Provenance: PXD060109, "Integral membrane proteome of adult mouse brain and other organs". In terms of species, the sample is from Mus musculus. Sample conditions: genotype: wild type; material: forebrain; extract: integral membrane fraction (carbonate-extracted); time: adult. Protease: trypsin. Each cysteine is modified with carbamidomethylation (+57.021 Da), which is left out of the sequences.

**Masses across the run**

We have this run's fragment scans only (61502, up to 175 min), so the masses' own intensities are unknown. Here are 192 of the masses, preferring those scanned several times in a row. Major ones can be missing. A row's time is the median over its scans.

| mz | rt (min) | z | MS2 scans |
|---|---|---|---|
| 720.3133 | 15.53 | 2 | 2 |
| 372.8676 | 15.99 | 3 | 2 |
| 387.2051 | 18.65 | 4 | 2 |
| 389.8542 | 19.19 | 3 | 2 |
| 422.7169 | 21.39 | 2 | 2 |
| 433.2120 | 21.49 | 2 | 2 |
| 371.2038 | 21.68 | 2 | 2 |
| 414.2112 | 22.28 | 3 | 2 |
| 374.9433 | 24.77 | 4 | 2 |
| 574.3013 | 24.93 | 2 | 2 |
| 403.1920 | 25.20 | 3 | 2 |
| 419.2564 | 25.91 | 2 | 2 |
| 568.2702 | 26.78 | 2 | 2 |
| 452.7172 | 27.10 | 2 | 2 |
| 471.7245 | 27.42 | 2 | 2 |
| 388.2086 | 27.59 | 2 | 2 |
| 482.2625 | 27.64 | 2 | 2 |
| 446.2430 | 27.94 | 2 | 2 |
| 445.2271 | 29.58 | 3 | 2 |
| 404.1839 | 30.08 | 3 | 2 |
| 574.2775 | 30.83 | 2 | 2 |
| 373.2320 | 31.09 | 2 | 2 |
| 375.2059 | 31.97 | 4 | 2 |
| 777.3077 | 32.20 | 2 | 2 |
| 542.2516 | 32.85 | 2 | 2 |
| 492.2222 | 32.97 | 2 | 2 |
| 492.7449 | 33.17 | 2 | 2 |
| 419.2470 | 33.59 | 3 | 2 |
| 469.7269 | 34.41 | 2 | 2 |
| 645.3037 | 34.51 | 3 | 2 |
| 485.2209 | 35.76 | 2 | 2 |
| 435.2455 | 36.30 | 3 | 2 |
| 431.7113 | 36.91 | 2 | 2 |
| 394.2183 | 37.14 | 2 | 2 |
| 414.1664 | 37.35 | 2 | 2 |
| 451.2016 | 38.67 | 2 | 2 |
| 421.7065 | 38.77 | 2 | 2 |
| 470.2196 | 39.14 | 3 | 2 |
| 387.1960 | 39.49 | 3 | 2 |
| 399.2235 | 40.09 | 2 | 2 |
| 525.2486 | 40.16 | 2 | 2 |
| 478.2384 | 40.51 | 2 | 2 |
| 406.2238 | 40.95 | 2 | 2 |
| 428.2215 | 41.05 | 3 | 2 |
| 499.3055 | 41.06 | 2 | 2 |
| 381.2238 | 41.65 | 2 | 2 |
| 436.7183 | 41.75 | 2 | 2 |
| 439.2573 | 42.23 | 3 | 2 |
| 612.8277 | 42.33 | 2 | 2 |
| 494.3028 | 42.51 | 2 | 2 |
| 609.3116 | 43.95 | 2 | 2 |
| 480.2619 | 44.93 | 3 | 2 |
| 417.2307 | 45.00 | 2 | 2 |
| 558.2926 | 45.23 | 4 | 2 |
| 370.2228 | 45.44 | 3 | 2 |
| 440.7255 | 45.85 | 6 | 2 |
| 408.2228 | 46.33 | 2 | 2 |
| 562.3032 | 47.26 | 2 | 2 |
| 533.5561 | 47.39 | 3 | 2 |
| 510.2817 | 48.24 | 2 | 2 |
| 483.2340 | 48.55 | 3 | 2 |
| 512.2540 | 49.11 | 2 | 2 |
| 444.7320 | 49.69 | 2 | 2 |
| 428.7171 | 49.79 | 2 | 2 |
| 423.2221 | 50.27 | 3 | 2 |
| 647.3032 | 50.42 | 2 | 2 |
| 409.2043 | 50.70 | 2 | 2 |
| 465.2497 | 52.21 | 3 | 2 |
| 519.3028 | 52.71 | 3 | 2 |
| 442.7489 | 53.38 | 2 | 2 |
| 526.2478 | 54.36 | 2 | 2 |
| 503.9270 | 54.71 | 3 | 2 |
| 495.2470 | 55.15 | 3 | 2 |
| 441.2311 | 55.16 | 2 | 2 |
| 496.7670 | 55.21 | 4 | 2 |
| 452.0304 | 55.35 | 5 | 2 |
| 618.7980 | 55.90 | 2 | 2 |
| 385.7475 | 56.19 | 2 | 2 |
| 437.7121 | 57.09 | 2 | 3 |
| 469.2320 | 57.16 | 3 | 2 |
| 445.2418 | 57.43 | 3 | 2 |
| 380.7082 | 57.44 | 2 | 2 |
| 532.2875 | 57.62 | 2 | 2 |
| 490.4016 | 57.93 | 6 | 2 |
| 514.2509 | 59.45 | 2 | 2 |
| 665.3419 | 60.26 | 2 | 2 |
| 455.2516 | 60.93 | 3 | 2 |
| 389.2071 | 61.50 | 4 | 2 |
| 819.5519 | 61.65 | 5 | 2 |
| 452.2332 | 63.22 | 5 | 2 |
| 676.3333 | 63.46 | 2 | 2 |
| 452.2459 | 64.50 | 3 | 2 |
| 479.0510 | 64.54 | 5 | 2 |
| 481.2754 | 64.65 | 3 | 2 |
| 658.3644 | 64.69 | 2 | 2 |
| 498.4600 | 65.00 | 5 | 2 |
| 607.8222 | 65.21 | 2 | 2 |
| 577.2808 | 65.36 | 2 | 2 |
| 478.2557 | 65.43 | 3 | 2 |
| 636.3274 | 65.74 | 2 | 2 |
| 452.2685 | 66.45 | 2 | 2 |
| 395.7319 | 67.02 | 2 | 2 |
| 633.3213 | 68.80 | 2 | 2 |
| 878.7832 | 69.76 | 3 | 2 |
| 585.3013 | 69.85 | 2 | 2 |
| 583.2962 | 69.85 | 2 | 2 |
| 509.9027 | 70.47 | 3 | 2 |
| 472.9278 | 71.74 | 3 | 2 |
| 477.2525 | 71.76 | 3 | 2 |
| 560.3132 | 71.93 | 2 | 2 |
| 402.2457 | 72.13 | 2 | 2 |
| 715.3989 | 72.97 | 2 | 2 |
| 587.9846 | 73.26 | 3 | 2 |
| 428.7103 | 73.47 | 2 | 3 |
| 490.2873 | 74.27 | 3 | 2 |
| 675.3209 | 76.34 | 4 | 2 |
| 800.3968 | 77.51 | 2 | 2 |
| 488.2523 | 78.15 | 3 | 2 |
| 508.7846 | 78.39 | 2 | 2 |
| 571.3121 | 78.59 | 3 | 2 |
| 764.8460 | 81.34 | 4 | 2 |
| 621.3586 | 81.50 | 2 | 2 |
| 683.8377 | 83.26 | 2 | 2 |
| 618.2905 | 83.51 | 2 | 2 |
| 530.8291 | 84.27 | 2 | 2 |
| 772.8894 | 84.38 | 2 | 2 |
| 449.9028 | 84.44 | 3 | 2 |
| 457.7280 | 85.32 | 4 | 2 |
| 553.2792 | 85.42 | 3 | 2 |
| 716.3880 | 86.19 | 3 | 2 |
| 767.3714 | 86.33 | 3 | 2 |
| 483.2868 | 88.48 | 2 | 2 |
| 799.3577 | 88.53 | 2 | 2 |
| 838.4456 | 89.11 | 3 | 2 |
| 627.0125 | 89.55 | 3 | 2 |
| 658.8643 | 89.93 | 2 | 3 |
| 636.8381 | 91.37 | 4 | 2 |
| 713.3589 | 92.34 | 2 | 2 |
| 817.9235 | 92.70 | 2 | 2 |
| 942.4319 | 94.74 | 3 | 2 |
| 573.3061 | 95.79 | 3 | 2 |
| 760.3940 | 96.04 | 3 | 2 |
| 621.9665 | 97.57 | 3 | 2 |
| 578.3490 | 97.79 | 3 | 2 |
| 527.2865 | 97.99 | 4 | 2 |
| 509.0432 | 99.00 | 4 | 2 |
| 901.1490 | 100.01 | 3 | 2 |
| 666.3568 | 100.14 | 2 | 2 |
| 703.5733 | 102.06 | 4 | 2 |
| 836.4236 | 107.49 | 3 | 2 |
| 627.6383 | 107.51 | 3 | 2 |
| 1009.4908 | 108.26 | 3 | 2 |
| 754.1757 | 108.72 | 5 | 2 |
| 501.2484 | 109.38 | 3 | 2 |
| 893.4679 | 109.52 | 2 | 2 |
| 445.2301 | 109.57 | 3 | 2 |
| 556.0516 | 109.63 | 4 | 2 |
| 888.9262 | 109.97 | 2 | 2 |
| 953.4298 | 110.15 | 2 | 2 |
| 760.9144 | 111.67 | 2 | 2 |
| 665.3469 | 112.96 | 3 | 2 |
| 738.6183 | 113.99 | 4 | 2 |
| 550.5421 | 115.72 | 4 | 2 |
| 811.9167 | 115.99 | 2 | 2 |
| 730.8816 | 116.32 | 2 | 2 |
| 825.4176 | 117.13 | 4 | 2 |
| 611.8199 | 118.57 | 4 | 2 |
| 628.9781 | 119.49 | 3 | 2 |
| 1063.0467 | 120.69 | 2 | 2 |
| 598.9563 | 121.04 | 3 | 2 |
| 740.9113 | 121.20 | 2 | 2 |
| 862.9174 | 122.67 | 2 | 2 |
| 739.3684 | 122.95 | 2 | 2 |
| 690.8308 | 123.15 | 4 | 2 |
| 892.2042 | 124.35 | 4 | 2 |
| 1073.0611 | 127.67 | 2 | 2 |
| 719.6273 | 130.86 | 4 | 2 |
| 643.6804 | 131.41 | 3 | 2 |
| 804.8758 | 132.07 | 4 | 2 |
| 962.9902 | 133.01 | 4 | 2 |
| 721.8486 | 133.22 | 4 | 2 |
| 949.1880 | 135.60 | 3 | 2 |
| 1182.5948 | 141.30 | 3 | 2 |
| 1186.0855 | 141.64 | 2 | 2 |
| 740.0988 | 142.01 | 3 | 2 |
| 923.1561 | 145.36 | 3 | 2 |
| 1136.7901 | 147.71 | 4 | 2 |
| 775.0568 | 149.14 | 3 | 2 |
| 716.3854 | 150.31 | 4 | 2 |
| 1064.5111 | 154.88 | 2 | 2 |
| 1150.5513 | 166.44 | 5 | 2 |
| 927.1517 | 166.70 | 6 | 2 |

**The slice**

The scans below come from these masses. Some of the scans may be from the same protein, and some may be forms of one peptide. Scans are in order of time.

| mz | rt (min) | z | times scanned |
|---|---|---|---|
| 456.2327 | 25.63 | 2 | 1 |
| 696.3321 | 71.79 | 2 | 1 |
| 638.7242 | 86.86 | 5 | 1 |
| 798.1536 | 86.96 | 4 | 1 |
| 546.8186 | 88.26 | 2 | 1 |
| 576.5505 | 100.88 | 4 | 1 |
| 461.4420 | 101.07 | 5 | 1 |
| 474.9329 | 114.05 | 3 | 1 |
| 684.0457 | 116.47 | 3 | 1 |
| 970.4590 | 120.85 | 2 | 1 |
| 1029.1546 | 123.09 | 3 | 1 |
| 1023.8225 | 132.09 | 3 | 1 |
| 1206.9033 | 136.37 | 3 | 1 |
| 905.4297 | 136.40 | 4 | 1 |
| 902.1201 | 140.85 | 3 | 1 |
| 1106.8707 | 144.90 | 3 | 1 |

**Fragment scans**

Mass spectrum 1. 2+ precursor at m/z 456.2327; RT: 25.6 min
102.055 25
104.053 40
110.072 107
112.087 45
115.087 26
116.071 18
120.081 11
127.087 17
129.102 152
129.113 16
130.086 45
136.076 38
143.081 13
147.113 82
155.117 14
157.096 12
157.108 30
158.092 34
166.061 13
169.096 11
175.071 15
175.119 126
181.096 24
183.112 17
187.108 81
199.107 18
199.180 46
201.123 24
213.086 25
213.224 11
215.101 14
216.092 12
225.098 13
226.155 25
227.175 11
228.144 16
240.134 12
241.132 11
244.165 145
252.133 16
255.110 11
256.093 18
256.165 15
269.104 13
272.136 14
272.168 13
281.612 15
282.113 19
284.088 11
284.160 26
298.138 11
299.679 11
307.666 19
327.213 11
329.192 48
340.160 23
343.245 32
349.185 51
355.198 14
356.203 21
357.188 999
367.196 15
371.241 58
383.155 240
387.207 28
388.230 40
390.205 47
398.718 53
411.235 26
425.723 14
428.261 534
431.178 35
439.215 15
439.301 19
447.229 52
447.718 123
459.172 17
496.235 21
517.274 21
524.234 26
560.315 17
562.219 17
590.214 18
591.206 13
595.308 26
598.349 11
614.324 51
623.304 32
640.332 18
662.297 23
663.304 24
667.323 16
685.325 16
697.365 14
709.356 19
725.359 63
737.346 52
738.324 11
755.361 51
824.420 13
First choice: unidentified

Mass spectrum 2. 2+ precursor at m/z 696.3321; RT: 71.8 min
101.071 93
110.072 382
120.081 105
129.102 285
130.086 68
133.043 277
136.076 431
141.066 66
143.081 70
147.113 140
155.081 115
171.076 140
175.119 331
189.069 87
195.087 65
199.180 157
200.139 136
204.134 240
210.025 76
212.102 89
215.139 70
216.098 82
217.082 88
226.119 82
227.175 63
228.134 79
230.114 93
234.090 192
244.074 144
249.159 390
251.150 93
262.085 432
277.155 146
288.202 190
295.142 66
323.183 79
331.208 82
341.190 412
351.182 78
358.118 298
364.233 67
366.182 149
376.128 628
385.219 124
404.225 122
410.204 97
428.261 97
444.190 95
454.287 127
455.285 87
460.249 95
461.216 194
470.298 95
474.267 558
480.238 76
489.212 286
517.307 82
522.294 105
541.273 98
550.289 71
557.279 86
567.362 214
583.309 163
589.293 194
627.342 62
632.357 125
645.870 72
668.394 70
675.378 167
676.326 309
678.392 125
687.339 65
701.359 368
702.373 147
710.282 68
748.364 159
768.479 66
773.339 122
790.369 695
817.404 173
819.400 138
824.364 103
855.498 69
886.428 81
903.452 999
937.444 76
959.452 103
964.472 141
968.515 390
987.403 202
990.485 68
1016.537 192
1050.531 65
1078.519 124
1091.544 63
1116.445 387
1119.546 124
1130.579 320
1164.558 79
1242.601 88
First choice: ANQNFDEIEGVR
P(correct): 0.90
Could also be: none
Source protein: Kinase D-interacting substrate of 220 kDa (Kidins220, E9Q9B7)
Matched peaks: 175.119 y1, 331.208 y3, 460.249 y4, 702.373 y6, 817.404 y7, 964.472 y8, 1078.519 y9, 101.071 imm Q, 120.081 imm F

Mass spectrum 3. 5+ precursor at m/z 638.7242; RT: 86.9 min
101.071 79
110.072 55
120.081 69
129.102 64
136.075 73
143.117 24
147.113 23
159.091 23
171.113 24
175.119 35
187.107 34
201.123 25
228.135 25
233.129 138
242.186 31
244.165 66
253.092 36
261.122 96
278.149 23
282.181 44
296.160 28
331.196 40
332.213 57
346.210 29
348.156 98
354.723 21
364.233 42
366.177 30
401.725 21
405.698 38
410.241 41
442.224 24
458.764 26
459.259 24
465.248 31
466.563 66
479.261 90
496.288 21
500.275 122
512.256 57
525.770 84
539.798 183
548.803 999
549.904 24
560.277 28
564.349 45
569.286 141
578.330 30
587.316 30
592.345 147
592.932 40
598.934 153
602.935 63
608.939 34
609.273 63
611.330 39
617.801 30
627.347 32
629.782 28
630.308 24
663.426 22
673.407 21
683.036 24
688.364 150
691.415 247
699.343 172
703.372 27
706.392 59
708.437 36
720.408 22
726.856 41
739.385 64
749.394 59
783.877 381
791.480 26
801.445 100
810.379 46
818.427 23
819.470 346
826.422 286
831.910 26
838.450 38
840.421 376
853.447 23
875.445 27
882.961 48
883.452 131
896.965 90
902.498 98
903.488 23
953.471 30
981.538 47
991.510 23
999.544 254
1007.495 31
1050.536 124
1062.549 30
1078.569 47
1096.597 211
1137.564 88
First choice: RPEIPTEQSREENLIPYSPDVQVHAER
P(correct): 0.99
Could also be: none
Source protein: ER membrane protein complex subunit 1 (Emc1, Q8C7X2)
Matched peaks: 175.119 y1, 512.256 y4, 611.330 y5, 739.385 y6, 838.450 y7, 953.471 y8, 1050.536 y9, 525.770 y9++, 1137.564 y10, 569.286 y10++, 699.343 y12++, 466.563 y12+++, 496.288 b4, 726.856 b12++, 783.877 b13++, 840.421 b14++, 896.965 b15++, 560.277 y10-H2O++, 366.177 b3-NH3, 479.261 b4-NH3, 831.910 b14-NH3++, 348.156 int PYS, 101.071 imm Q, 110.072 imm H, 136.075 imm Y
Likely interfering peptide: LLHDLVQPPTITQQSPK [z=3] - 147.113 y1, 244.165 y2, 331.196 y3, 364.233 b3, 459.259 y4, 587.316 y5, 592.345 b5, 688.364 y6, 691.415 b6, 801.445 y7, 819.470 b7, 902.498 y8, 999.544 y9, 1096.597 y10

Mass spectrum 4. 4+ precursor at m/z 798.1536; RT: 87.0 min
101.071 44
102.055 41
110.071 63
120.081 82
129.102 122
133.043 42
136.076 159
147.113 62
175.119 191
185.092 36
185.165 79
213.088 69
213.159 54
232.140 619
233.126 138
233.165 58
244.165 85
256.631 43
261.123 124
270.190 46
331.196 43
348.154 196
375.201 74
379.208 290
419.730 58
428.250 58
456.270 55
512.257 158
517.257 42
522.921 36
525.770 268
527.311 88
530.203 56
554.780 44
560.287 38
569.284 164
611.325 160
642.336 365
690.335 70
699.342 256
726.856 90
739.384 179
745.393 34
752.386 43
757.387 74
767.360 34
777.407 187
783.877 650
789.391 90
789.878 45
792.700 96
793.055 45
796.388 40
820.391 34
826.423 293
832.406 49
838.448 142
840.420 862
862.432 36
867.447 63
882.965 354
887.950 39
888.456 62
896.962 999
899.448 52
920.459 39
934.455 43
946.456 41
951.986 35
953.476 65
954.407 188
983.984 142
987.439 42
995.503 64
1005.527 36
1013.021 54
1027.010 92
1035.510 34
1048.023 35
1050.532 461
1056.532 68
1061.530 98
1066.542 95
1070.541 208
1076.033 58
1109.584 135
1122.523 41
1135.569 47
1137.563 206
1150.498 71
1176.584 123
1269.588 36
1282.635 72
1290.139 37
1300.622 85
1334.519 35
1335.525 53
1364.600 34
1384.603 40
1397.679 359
The same neutral mass as scan 3, at another charge and at about the same time. Recurring here: that scan's y6, y7, y8, y9, y9++, y10, y10++ and y12++.
First choice: RPEIPTEQSREENLIPYSPDVQVHAER
P(correct): 0.99
Could also be: none
Source protein: ER membrane protein complex subunit 1 (Emc1, Q8C7X2)
Matched peaks: 175.119 y1, 375.201 y3, 512.257 y4, 256.631 y4++, 611.325 y5, 739.384 y6, 838.448 y7, 419.730 y7++, 953.476 y8, 1050.532 y9, 525.770 y9++, 1137.563 y10, 569.284 y10++, 1300.622 y11, 1397.679 y12, 699.342 y12++, 726.856 b12++, 783.877 b13++, 522.921 b13+++, 840.420 b14++, 896.962 b15++, 1070.541 b18++, 1176.584 b20++, 1290.139 b22++, 517.257 y9-NH3++, 690.335 y12-H2O++, 934.455 b8-NH3, 887.950 b15-H2O++, 888.456 b15-NH3++, 1061.530 b18-H2O++, 185.092 int SP, 213.088 int PD, 233.126 int PY-CO, 261.123 int PY, 348.154 int PYS, 101.071 imm Q, 102.055 imm E, 110.071 imm H, 136.076 imm Y

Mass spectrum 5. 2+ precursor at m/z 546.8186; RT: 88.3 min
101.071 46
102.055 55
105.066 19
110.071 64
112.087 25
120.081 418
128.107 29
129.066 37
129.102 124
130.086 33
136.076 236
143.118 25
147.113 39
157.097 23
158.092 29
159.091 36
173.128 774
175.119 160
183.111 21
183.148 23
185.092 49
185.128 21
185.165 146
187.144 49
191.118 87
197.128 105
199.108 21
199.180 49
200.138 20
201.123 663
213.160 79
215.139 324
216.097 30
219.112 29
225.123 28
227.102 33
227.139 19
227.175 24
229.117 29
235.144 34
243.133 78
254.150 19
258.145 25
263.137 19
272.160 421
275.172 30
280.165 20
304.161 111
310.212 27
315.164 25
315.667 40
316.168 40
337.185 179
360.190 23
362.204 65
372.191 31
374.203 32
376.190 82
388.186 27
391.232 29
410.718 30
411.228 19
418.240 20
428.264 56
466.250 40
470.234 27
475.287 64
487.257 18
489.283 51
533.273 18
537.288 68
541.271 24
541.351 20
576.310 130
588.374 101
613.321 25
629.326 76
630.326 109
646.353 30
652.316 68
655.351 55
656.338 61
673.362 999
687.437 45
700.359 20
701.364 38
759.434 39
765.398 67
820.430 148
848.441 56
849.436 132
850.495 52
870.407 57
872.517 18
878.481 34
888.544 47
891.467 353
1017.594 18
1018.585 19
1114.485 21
First choice: ELYVILSQK
P(correct): 0.90
Could also be: none
Source protein: Vacuolar fusion protein CCZ1 homolog (Ccz1, Q8C1Y8)
Matched peaks: 147.113 y1, 275.172 y2, 362.204 y3, 475.287 y4, 588.374 y5, 687.437 y6, 850.495 y7, 243.133 b2, 129.102 y1-H2O, 130.086 y1-NH3, 258.145 y2-NH3, 225.123 b2-H2O, 388.186 b3-H2O, 487.257 b4-H2O, 102.055 a1, 215.139 a2, 101.071 imm Q, 136.076 imm Y
Likely interfering peptide: RDPTANEDPEWILVEKDR [z=4] - 175.119 y1, 418.240 y3, 470.234 b4, 541.271 b5, 646.353 y5, 759.434 y6, 872.517 y7

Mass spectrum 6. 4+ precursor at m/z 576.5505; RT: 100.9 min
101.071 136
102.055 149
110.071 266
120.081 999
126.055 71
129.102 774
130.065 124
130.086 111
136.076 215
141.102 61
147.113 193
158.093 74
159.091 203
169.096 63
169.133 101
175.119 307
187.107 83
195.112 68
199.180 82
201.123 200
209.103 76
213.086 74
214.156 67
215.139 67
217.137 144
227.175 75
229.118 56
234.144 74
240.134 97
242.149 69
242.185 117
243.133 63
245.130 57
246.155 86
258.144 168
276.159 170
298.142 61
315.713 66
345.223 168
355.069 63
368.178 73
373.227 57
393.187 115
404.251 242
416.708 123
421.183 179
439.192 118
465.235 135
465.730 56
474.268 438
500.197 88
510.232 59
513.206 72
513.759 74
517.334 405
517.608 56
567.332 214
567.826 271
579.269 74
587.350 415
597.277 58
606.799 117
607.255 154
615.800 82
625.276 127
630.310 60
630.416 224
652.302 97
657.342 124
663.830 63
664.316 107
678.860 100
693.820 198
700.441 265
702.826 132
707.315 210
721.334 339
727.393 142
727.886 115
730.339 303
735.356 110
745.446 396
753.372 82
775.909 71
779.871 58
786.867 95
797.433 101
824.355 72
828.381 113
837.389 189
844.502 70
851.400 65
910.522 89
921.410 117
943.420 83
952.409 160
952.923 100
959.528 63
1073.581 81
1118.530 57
First choice: ETAHWKPPPWNDVDILKEK
P(correct): 0.99
Could also be: none
Source protein: NADH dehydrogenase [ubiquinone] iron-sulfur protein 2, mitochondrial (Ndufs2, Q91WD5)
Matched peaks: 147.113 y1, 276.159 y2, 404.251 y3, 517.334 y4, 630.416 y5, 315.713 y5++, 745.446 y6, 373.227 y6++, 844.502 y7, 959.528 y8, 1073.581 y9, 678.860 y11++, 727.393 y12++, 775.909 y13++, 517.608 y13+++, 439.192 b4, 625.276 b5, 753.372 b6, 615.800 b10++, 730.339 b12++, 779.871 b13++, 837.389 b14++, 129.102 y1-H2O, 130.086 y1-NH3, 258.144 y2-H2O, 213.086 b2-H2O, 421.183 b4-H2O, 607.255 b5-H2O, 735.356 b6-H2O, 368.178 b6-H2O++, 416.708 b7-H2O++, 465.235 b8-H2O++, 465.730 b8-NH3++, 513.759 b9-H2O++, 606.799 b10-H2O++, 663.830 b11-H2O++, 664.316 b11-NH3++, 721.334 b12-H2O++, 828.381 b14-H2O++, 102.055 a1, 597.277 a5, 195.112 int PP, 199.180 int IL-CO, 201.123 int DI-CO, 209.103 int AH, 227.175 int IL, 229.118 int DI, 242.185 int LK, 513.206 int PWND, 707.315 int PPPWND, 110.071 imm H, 159.091 imm W

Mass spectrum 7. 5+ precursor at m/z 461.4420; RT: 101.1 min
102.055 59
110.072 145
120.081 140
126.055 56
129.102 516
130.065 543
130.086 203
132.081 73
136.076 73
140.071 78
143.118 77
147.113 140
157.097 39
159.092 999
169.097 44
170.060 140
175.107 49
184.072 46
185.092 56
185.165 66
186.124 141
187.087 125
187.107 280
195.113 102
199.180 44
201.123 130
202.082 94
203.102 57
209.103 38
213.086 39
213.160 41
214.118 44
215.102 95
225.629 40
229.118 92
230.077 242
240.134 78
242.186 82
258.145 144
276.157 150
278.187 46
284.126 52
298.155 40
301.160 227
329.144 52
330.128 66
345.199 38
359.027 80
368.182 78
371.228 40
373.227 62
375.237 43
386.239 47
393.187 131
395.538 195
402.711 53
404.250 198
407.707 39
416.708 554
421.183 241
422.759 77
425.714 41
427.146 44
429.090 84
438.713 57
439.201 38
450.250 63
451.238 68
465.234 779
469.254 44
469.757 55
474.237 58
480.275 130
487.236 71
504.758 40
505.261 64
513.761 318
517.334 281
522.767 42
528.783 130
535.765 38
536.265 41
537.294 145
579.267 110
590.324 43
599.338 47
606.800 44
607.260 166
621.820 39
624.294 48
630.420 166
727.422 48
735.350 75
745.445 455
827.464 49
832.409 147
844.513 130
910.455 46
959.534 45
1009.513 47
The same neutral mass as scan 6, in a different charge state and at about the same time. The peaks in common include that scan's y2, y3, y4, y5, y6, y6++, y7 and y8.
First choice: ETAHWKPPPWNDVDILKEK
P(correct): 0.99
Could also be: none
Source protein: NADH dehydrogenase [ubiquinone] iron-sulfur protein 2, mitochondrial (Ndufs2, Q91WD5)
Matched peaks: 147.113 y1, 276.157 y2, 404.250 y3, 517.334 y4, 630.420 y5, 745.445 y6, 373.227 y6++, 844.513 y7, 422.759 y7++, 959.534 y8, 480.275 y8++, 537.294 y9++, 425.714 b7++, 474.237 b8++, 522.767 b9++, 487.236 b12+++, 129.102 y1-H2O, 130.086 y1-NH3, 258.145 y2-H2O, 386.239 y3-H2O, 528.783 y9-NH3++, 621.820 y10-NH3++, 213.086 b2-H2O, 284.126 b3-H2O, 421.183 b4-H2O, 607.260 b5-H2O, 735.350 b6-H2O, 368.182 b6-H2O++, 832.409 b7-H2O, 416.708 b7-H2O++, 465.234 b8-H2O++, 513.761 b9-H2O++, 606.800 b10-H2O++, 102.055 a1, 203.102 a2, 187.107 int DV-CO, 195.113 int PP, 201.123 int DI-CO, 202.082 int ND-CO, 209.103 int AH, 215.102 int DV, 229.118 int DI, 230.077 int ND, 242.186 int LK, 329.144 int NDV, 330.128 int DVD, 371.228 int LKE, 110.072 imm H, 159.092 imm W

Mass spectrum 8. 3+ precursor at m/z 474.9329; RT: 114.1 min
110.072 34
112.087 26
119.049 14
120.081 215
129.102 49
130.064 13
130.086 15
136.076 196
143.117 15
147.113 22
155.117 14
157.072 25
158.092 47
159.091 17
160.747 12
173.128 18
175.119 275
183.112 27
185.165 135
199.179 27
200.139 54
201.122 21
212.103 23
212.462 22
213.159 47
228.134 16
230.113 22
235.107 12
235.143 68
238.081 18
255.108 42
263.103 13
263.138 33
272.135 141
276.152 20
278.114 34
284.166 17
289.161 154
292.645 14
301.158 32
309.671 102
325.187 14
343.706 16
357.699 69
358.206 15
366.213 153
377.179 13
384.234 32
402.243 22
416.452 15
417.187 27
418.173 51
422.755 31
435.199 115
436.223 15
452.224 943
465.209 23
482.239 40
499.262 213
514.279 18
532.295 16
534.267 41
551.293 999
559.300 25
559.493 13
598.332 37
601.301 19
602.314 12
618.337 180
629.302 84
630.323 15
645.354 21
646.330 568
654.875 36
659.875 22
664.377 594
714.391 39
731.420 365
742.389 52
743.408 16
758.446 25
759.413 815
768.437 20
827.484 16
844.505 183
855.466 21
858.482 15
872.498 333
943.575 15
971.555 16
First choice: NLRDFLLVYNR
P(correct): 0.99
Could also be: none
Source protein: Mitochondrial import inner membrane translocase subunit Tim10 B (Timm10b, Q9WV96)
Matched peaks: 175.119 y1, 289.161 y2, 452.224 y3, 551.293 y4, 276.152 y4++, 664.377 y5, 598.332 y9++, 654.875 y10++, 228.134 b2, 384.234 b3, 499.262 b4, 646.330 b5, 759.413 b6, 872.498 b7, 158.092 y1-NH3, 272.135 y2-NH3, 435.199 y3-NH3, 534.267 y4-NH3, 482.239 b4-NH3, 629.302 b5-NH3, 742.389 b6-NH3, 855.466 b7-NH3, 559.300 b9-NH3++, 200.139 a2, 618.337 a5, 731.420 a6, 844.505 a7, 185.165 int LV-CO, 213.159 int LV, 235.107 int DF-CO, 235.143 int VY-CO, 263.103 int DF, 263.138 int VY, 278.114 int YN, 377.179 int VYN, 112.087 imm R-NH3, 120.081 imm F, 136.076 imm Y

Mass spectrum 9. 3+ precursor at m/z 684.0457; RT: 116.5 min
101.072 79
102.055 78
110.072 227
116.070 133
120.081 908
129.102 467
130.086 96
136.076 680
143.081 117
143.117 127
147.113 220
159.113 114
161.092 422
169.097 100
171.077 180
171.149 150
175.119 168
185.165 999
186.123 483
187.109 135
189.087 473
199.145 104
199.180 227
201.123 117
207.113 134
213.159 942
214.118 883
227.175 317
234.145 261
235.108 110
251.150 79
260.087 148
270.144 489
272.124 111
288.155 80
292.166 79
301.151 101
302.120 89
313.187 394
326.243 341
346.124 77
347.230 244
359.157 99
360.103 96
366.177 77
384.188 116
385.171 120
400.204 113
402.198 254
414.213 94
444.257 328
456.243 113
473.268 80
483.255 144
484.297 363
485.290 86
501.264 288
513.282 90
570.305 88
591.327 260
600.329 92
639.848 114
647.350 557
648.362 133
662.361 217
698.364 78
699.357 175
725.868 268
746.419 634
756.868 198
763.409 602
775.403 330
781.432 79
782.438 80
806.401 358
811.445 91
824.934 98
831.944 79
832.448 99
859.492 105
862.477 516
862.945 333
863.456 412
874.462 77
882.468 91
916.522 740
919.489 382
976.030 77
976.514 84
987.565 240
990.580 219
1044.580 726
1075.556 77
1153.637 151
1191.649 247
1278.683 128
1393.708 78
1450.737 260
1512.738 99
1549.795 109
First choice: VLLLVDDEYKVTAFPATR
P(correct): 0.99
Could also be: none
Source protein: ER membrane protein complex subunit 1 (Emc1, Q8C7X2)
Matched peaks: 175.119 y1, 444.257 y4, 591.327 y5, 662.361 y6, 763.409 y7, 862.477 y8, 990.580 y9, 1153.637 y10, 699.357 y12++, 1512.738 y13, 756.868 y13++, 806.401 y14++, 862.945 y15++, 919.489 y16++, 976.030 y17++, 213.159 b2, 326.243 b3, 214.118 y4-NH3++, 185.165 a2, 270.144 int PAT, 360.103 int DDE, 102.055 imm E, 120.081 imm F, 136.076 imm Y
Likely interfering peptide: TSVNVVGDSFGAGIVYHLSK [z=3] - 147.113 y1, 189.087 b2, 234.145 y2, 288.155 b3, 347.230 y3, 402.198 b4, 501.264 b5, 647.350 y5, 746.419 y6, 916.522 y8, 987.565 y9, 1044.580 y10, 1191.649 y11, 1278.683 y12, 1393.708 y13, 1450.737 y14, 1549.795 y15

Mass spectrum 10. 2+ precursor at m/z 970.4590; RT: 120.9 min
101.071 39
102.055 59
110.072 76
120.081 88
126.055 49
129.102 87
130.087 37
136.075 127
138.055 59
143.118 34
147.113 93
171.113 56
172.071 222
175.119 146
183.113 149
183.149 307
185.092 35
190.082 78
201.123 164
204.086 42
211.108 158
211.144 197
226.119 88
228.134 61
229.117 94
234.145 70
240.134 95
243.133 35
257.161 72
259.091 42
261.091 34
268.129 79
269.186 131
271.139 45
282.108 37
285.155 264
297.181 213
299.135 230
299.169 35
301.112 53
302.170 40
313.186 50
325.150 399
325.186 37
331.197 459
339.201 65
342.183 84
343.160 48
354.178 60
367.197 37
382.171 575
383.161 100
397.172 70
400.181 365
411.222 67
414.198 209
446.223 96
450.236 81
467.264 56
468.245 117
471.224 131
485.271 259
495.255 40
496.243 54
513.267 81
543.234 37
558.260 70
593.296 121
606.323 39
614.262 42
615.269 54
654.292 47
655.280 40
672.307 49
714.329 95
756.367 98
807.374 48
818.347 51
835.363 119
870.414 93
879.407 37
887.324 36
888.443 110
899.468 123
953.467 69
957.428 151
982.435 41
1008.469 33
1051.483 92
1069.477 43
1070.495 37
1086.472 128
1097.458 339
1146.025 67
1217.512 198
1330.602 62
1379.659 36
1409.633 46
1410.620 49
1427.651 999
First choice: EVNGLPIMESNYFDPSK
P(correct): 0.99
Could also be: none
Source protein: NADH dehydrogenase [ubiquinone] 1 beta subcomplex subunit 11, mitochondrial (Ndufb11, O09111)
Matched peaks: 147.113 y1, 234.145 y2, 331.197 y3, 446.223 y4, 593.296 y5, 756.367 y6, 957.428 y8, 1086.472 y9, 1217.512 y10, 1330.602 y11, 1427.651 y12, 714.329 y12++, 229.117 b2, 343.160 b3, 400.181 b4, 513.267 b5, 129.102 y1-H2O, 130.087 y1-NH3, 313.186 y3-H2O, 1409.633 y12-H2O, 1410.620 y12-NH3, 211.108 b2-H2O, 325.150 b3-H2O, 382.171 b4-H2O, 383.161 b4-NH3, 495.255 b5-H2O, 496.243 b5-NH3, 102.055 a1, 201.123 a2, 485.271 a5, 143.118 int GL-CO, 171.113 int GL, 172.071 int NG, 183.149 int LP-CO, 185.092 int PS, 211.144 int LP, 261.091 int ME, 271.139 int VNG, 285.155 int NGL, 342.183 int PIM, 471.224 int PIME, 558.260 int PIMES, 120.081 imm F, 136.075 imm Y

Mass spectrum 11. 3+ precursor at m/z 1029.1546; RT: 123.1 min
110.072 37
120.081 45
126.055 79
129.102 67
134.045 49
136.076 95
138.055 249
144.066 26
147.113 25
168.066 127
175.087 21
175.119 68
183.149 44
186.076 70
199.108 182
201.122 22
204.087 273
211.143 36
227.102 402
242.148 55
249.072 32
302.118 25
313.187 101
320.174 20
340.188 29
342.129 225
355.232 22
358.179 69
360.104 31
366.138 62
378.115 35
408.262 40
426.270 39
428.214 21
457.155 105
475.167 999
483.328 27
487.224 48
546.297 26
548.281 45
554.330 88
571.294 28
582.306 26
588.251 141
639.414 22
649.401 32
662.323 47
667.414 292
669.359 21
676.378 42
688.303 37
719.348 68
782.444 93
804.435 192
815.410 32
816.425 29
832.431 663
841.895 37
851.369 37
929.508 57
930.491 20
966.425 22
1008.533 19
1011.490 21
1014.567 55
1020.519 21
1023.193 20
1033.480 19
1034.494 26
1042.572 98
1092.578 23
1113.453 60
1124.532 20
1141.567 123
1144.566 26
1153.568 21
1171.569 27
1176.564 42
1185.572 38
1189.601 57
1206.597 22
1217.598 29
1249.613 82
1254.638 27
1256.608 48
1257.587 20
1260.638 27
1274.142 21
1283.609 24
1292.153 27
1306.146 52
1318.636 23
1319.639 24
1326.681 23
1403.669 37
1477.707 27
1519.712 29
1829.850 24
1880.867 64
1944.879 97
First choice: YREVNGLPIM[Oxidation]ESNYFDPSKIQLPEDD
P(correct): 0.99
Could also be: none
Source protein: NADH dehydrogenase [ubiquinone] 1 beta subcomplex subunit 11, mitochondrial (Ndufb11, O09111)
Matched peaks: 134.045 y1, 249.072 y2, 378.115 y3, 475.167 y4, 588.251 y5, 1141.567 y10, 571.294 y10++, 1256.608 y11, 1403.669 y12, 320.174 b2, 548.281 b4, 662.323 b5, 719.348 b6, 832.431 b7, 1042.572 b9, 1189.601 b10, 1318.636 b11, 1519.712 b13, 841.895 b14++, 1829.850 b15, 1944.879 b16, 1185.572 b20++, 1249.613 b21++, 1306.146 b22++, 360.104 y3-H2O, 457.155 y4-H2O, 815.410 b7-NH3, 1176.564 b20-H2O++, 804.435 a7, 1014.567 a9, 183.149 int LP-CO, 199.108 int PE-CO, 211.143 int LP, 227.102 int PE, 242.148 int IQ, 313.187 int PSK, 340.188 int LPE, 342.129 int PED, 355.232 int IQL, 358.179 int PIM[Oxidation], 426.270 int PSKI, 428.214 int DPSK, 483.328 int KIQL, 487.224 int PIM[Oxidation]E, 554.330 int PSKIQ, 667.414 int PSKIQL, 120.081 imm F, 136.076 imm Y, 1319.639 b11 iso1

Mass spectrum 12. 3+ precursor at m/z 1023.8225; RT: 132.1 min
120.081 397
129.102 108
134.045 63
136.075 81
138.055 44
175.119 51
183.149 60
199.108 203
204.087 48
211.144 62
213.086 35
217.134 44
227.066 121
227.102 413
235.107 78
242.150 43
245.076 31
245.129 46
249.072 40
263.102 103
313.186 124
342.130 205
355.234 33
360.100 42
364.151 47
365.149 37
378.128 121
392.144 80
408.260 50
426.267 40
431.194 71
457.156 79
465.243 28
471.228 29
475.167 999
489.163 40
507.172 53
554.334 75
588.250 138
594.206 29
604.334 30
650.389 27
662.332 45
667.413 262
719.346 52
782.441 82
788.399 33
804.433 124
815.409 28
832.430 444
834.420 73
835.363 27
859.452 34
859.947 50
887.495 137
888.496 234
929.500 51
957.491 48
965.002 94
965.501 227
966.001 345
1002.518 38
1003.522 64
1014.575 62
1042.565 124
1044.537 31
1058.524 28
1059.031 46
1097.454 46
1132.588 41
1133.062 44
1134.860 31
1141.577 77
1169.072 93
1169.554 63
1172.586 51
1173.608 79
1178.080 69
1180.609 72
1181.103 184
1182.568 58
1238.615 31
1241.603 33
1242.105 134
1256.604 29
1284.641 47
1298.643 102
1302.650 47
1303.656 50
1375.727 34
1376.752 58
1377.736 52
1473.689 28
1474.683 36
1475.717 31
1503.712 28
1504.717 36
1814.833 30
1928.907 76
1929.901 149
Against scan 11, the neutral mass is about 16.00 Da lighter. Recurring here: that scan's b7, b9, y1, y2, y4, y5, y10 and y11. Moved by the same mass, divided by the ion's charge: that scan's b10 to 1173.608, b11 to 1302.650, b13 to 1503.712, b16 to 1928.907, b21++ to 1241.603.
First choice: YREVNGLPIMESNYFDPSKIQLPEDD
P(correct): 0.99
Could also be: none
Source protein: NADH dehydrogenase [ubiquinone] 1 beta subcomplex subunit 11, mitochondrial (Ndufb11, O09111)
Matched peaks: 134.045 y1, 249.072 y2, 475.167 y4, 588.250 y5, 957.491 y8, 1044.537 y9, 1141.577 y10, 1256.604 y11, 662.332 b5, 719.346 b6, 832.430 b7, 465.243 b8++, 1042.565 b9, 1173.608 b10, 1302.650 b11, 1503.712 b13, 1928.907 b16, 1241.603 b21++, 360.100 y3-H2O, 457.156 y4-H2O, 815.409 b7-NH3, 1284.641 b11-H2O, 1169.072 b20-NH3++, 804.433 a7, 1014.575 a9, 313.186 int PSK, 342.130 int PED, 355.234 int IQL, 426.267 int PSKI, 471.228 int PIME, 667.413 int PSKIQL, 120.081 imm F, 136.075 imm Y, 1303.656 b11 iso1, 1504.717 b13 iso1, 1929.901 b16 iso1

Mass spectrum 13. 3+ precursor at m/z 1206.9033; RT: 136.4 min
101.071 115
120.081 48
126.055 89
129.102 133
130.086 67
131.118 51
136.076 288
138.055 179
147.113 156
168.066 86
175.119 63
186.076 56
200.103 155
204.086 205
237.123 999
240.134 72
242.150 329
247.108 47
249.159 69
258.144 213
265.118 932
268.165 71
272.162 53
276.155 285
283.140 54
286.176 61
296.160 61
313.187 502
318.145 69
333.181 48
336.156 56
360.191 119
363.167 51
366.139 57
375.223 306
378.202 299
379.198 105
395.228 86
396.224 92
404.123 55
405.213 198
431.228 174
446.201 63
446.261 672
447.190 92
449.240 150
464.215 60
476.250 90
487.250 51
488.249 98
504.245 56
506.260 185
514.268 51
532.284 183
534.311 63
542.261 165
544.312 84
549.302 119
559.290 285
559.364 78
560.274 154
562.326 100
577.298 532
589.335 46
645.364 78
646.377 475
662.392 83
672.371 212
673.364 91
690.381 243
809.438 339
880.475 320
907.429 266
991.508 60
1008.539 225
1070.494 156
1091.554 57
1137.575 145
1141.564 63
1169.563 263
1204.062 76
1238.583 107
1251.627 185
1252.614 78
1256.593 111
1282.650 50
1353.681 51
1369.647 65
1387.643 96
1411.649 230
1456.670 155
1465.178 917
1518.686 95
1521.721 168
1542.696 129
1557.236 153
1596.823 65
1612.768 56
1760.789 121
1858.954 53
First choice: TYLQALPYFDRLDYVSMMCNEQAYSIAVEK
P(correct): 0.99
Could also be: none
Source protein: NADH dehydrogenase [ubiquinone] iron-sulfur protein 2, mitochondrial (Ndufs2, Q91WD5)
Matched peaks: 147.113 y1, 276.155 y2, 375.223 y3, 446.261 y4, 646.377 y6, 809.438 y7, 880.475 y8, 1008.539 y9, 1137.575 y10, 1251.627 y11, 1411.649 y12, 1542.696 y13, 1760.789 y15, 1204.062 y20++, 1465.178 y24++, 1521.721 y25++, 1557.236 y26++, 265.118 b2, 378.202 b3, 506.260 b4, 577.298 b5, 690.381 b6, 1596.823 b13, 1858.954 b15, 129.102 y1-H2O, 130.086 y1-NH3, 258.144 y2-H2O, 396.224 y7-H2O++, 991.508 y9-NH3, 1456.670 y24-NH3++, 247.108 b2-H2O, 360.191 b3-H2O, 488.249 b4-H2O, 559.290 b5-H2O, 560.274 b5-NH3, 672.371 b6-H2O, 673.364 b6-NH3, 237.123 a2, 549.302 a5, 200.103 int QA, 242.150 int LQ, 272.162 int SIA, 313.187 int LQA, 318.145 int VSM, 363.167 int QAY, 404.123 int CNE, 405.213 int YLQ, 476.250 int YLQA, 532.284 int FDRL, 101.071 imm Q, 120.081 imm F, 136.076 imm Y

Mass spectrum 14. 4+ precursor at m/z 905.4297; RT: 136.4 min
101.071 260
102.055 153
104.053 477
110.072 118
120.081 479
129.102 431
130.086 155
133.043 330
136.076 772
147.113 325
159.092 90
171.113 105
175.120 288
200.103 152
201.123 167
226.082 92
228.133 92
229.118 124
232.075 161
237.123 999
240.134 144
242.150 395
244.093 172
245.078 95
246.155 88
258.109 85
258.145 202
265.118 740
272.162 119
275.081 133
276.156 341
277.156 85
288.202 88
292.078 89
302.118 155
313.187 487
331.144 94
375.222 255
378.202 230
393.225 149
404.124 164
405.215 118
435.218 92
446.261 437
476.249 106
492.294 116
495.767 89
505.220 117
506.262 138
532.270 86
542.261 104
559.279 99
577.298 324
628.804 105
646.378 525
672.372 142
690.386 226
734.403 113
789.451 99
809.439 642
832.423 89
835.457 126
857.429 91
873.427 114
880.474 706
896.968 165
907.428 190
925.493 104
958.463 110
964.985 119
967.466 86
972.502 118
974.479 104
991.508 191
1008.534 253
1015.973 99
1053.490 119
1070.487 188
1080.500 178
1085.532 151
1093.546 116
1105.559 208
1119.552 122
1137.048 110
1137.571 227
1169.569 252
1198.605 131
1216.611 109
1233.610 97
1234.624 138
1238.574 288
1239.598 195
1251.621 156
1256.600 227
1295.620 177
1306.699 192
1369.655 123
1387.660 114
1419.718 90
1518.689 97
Same neutral mass as scan 13, in a different charge state and at about the same time. Shared peaks include that scan's y3, y4, y6, y7, y8, y9, y10 and y11.
First choice: TYLQALPYFDRLDYVSMMCNEQAYSIAVEK
P(correct): 0.99
Could also be: none
Source protein: NADH dehydrogenase [ubiquinone] iron-sulfur protein 2, mitochondrial (Ndufs2, Q91WD5)
Matched peaks: 147.113 y1, 276.156 y2, 375.222 y3, 446.261 y4, 646.378 y6, 809.439 y7, 880.474 y8, 1008.534 y9, 1137.571 y10, 1251.621 y11, 265.118 b2, 378.202 b3, 506.262 b4, 577.298 b5, 690.386 b6, 129.102 y1-H2O, 130.086 y1-NH3, 258.145 y2-H2O, 991.508 y9-NH3, 495.767 y9-H2O++, 1233.610 y11-H2O, 672.372 b6-H2O, 964.985 b16-NH3++, 237.123 a2, 171.113 int AV, 200.103 int QA, 201.123 int SI, 226.082 int NE-H2O, 229.118 int LD, 242.150 int LQ, 244.093 int NE, 258.109 int EQ, 272.162 int SIA, 275.081 int CN, 277.156 int YL, 292.078 int MC, 313.187 int LQA, 404.124 int CNE, 405.215 int YLQ, 476.249 int YLQA, 101.071 imm Q, 102.055 imm E, 104.053 imm M, 120.081 imm F, 133.043 imm C(cam), 136.076 imm Y, 1234.624 y11-H2O iso1

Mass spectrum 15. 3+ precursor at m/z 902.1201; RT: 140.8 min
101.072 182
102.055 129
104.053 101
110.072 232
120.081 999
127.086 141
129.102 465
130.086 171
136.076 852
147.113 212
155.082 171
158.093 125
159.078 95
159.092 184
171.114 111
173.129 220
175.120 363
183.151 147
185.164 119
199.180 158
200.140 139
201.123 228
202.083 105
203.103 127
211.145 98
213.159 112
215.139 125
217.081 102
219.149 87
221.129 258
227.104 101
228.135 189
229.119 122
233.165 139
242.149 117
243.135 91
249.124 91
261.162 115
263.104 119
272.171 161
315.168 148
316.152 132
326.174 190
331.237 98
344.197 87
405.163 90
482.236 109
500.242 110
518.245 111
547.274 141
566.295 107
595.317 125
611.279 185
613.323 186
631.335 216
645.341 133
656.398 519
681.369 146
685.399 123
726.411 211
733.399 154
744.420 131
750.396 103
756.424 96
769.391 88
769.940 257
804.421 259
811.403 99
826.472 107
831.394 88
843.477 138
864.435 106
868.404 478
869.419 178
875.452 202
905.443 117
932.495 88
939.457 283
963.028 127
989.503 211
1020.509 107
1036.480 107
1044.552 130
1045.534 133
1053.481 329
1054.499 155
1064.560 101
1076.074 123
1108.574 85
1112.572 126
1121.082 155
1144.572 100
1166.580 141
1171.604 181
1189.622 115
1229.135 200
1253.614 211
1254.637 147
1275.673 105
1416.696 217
First choice: TTSDLLLVMSNLYSLNAGSLTM[Oxidation]SEK
P(correct): 0.99
Could also be: none
Source protein: UTP--glucose-1-phosphate uridylyltransferase (Ugp2, Q91ZJ5)
Matched peaks: 147.113 y1, 611.279 y5, 811.403 y7, 868.404 y8, 939.457 y9, 1053.481 y10, 1166.580 y11, 1253.614 y12, 1416.696 y13, 203.103 b2, 405.163 b4, 518.245 b5, 631.335 b6, 744.420 b7, 843.477 b8, 129.102 y1-H2O, 130.086 y1-NH3, 547.274 y5-CH4SO, 875.452 y9-CH4SO, 1036.480 y10-NH3, 500.242 b5-H2O, 613.323 b6-H2O, 726.411 b7-H2O, 315.168 int SNL, 316.152 int SDL, 102.055 imm E, 104.053 imm M, 136.076 imm Y

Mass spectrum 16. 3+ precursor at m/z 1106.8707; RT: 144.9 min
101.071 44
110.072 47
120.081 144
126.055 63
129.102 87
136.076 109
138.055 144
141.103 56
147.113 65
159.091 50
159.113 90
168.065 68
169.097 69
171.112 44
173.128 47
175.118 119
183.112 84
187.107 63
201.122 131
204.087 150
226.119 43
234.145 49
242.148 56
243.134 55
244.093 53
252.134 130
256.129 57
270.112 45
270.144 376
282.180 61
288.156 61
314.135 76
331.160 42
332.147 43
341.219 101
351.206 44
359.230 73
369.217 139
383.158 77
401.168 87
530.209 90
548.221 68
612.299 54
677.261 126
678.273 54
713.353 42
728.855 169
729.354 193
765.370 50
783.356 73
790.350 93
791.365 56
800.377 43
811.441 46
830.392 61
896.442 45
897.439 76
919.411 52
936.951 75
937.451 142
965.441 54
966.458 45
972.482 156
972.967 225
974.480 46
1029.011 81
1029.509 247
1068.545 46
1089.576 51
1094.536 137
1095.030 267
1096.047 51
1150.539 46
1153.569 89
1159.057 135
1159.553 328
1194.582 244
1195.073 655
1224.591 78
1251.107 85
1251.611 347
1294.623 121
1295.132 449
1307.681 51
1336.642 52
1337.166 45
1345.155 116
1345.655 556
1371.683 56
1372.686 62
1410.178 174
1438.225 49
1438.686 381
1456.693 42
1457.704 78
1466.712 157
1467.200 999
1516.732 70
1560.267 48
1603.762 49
First choice: LSSVGGETSLAEMIATLSDACEREFGFLATR
P(correct): 0.99
Could also be: none
Source protein: Kinase D-interacting substrate of 220 kDa (Kidins220, E9Q9B7)
Matched peaks: 175.118 y1, 811.441 y7, 1456.693 y12, 728.855 y12++, 936.951 y16++, 972.482 y17++, 1029.011 y18++, 1094.536 y19++, 1159.057 y20++, 1194.582 y21++, 1251.107 y22++, 1294.623 y23++, 1345.155 y24++, 1466.712 y27++, 201.122 b2, 288.156 b3, 1438.686 y12-H2O, 1150.539 y20-NH3++, 1336.642 y24-NH3++, 1457.704 y27-H2O++, 183.112 b2-H2O, 270.144 b3-H2O, 369.217 b4-H2O, 612.299 b7-H2O, 713.353 b8-H2O, 800.377 b9-H2O, 173.128 a2, 244.093 int GGE, 331.160 int SSVG, 120.081 imm F, 729.354 y12++ iso1, 937.451 y16++ iso1, 1095.030 y19++ iso1, 1159.553 y20++ iso1

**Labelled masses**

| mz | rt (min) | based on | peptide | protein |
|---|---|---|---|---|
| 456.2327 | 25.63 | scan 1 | unlabelled | - |
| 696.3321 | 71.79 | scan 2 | ANQNFDEIEGVR | Kidins220 |
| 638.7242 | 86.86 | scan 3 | RPEIPTEQSREENLIPYSPDVQVHAER | Emc1 |
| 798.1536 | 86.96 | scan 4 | RPEIPTEQSREENLIPYSPDVQVHAER | Emc1 |
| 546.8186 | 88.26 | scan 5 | ELYVILSQK | Ccz1 |
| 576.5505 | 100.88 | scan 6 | ETAHWKPPPWNDVDILKEK | Ndufs2 |
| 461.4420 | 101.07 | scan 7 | ETAHWKPPPWNDVDILKEK | Ndufs2 |
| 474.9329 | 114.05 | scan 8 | NLRDFLLVYNR | Timm10b |
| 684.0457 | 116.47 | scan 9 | VLLLVDDEYKVTAFPATR | Emc1 |
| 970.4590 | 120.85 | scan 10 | EVNGLPIMESNYFDPSK | Ndufb11 |
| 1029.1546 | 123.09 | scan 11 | YREVNGLPIM[Oxidation]ESNYFDPSKIQLPEDD | Ndufb11 |
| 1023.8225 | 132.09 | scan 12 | YREVNGLPIMESNYFDPSKIQLPEDD | Ndufb11 |
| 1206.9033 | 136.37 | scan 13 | TYLQALPYFDRLDYVSMMCNEQAYSIAVEK | Ndufs2 |
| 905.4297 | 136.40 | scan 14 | TYLQALPYFDRLDYVSMMCNEQAYSIAVEK | Ndufs2 |
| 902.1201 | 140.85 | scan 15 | TTSDLLLVMSNLYSLNAGSLTM[Oxidation]SEK | Ugp2 |
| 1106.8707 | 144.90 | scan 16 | LSSVGGETSLAEMIATLSDACEREFGFLATR | Kidins220 |

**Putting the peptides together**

- Scans 2 and 16: 2 peptides of Kinase D-interacting substrate of 220 kDa (Kidins220, E9Q9B7). These scans cover residues 605-635 and 1718-1729 of its 1793 residues.
- Scans 3, 4 and 9: 2 peptides of ER membrane protein complex subunit 1 (Emc1, Q8C7X2). These scans cover residues 643-660 and 886-912 of its 997 residues.
- Scans 6, 7, 13 and 14: 2 peptides of NADH dehydrogenase [ubiquinone] iron-sulfur protein 2, mitochondrial (Ndufs2, Q91WD5). These scans cover residues 57-75 and 128-157 of its 463 residues.
- Scans 10, 11 and 12: 2 peptides of NADH dehydrogenase [ubiquinone] 1 beta subcomplex subunit 11, mitochondrial (Ndufb11, O09111). These scans cover residues 126-151 of its 151 residues.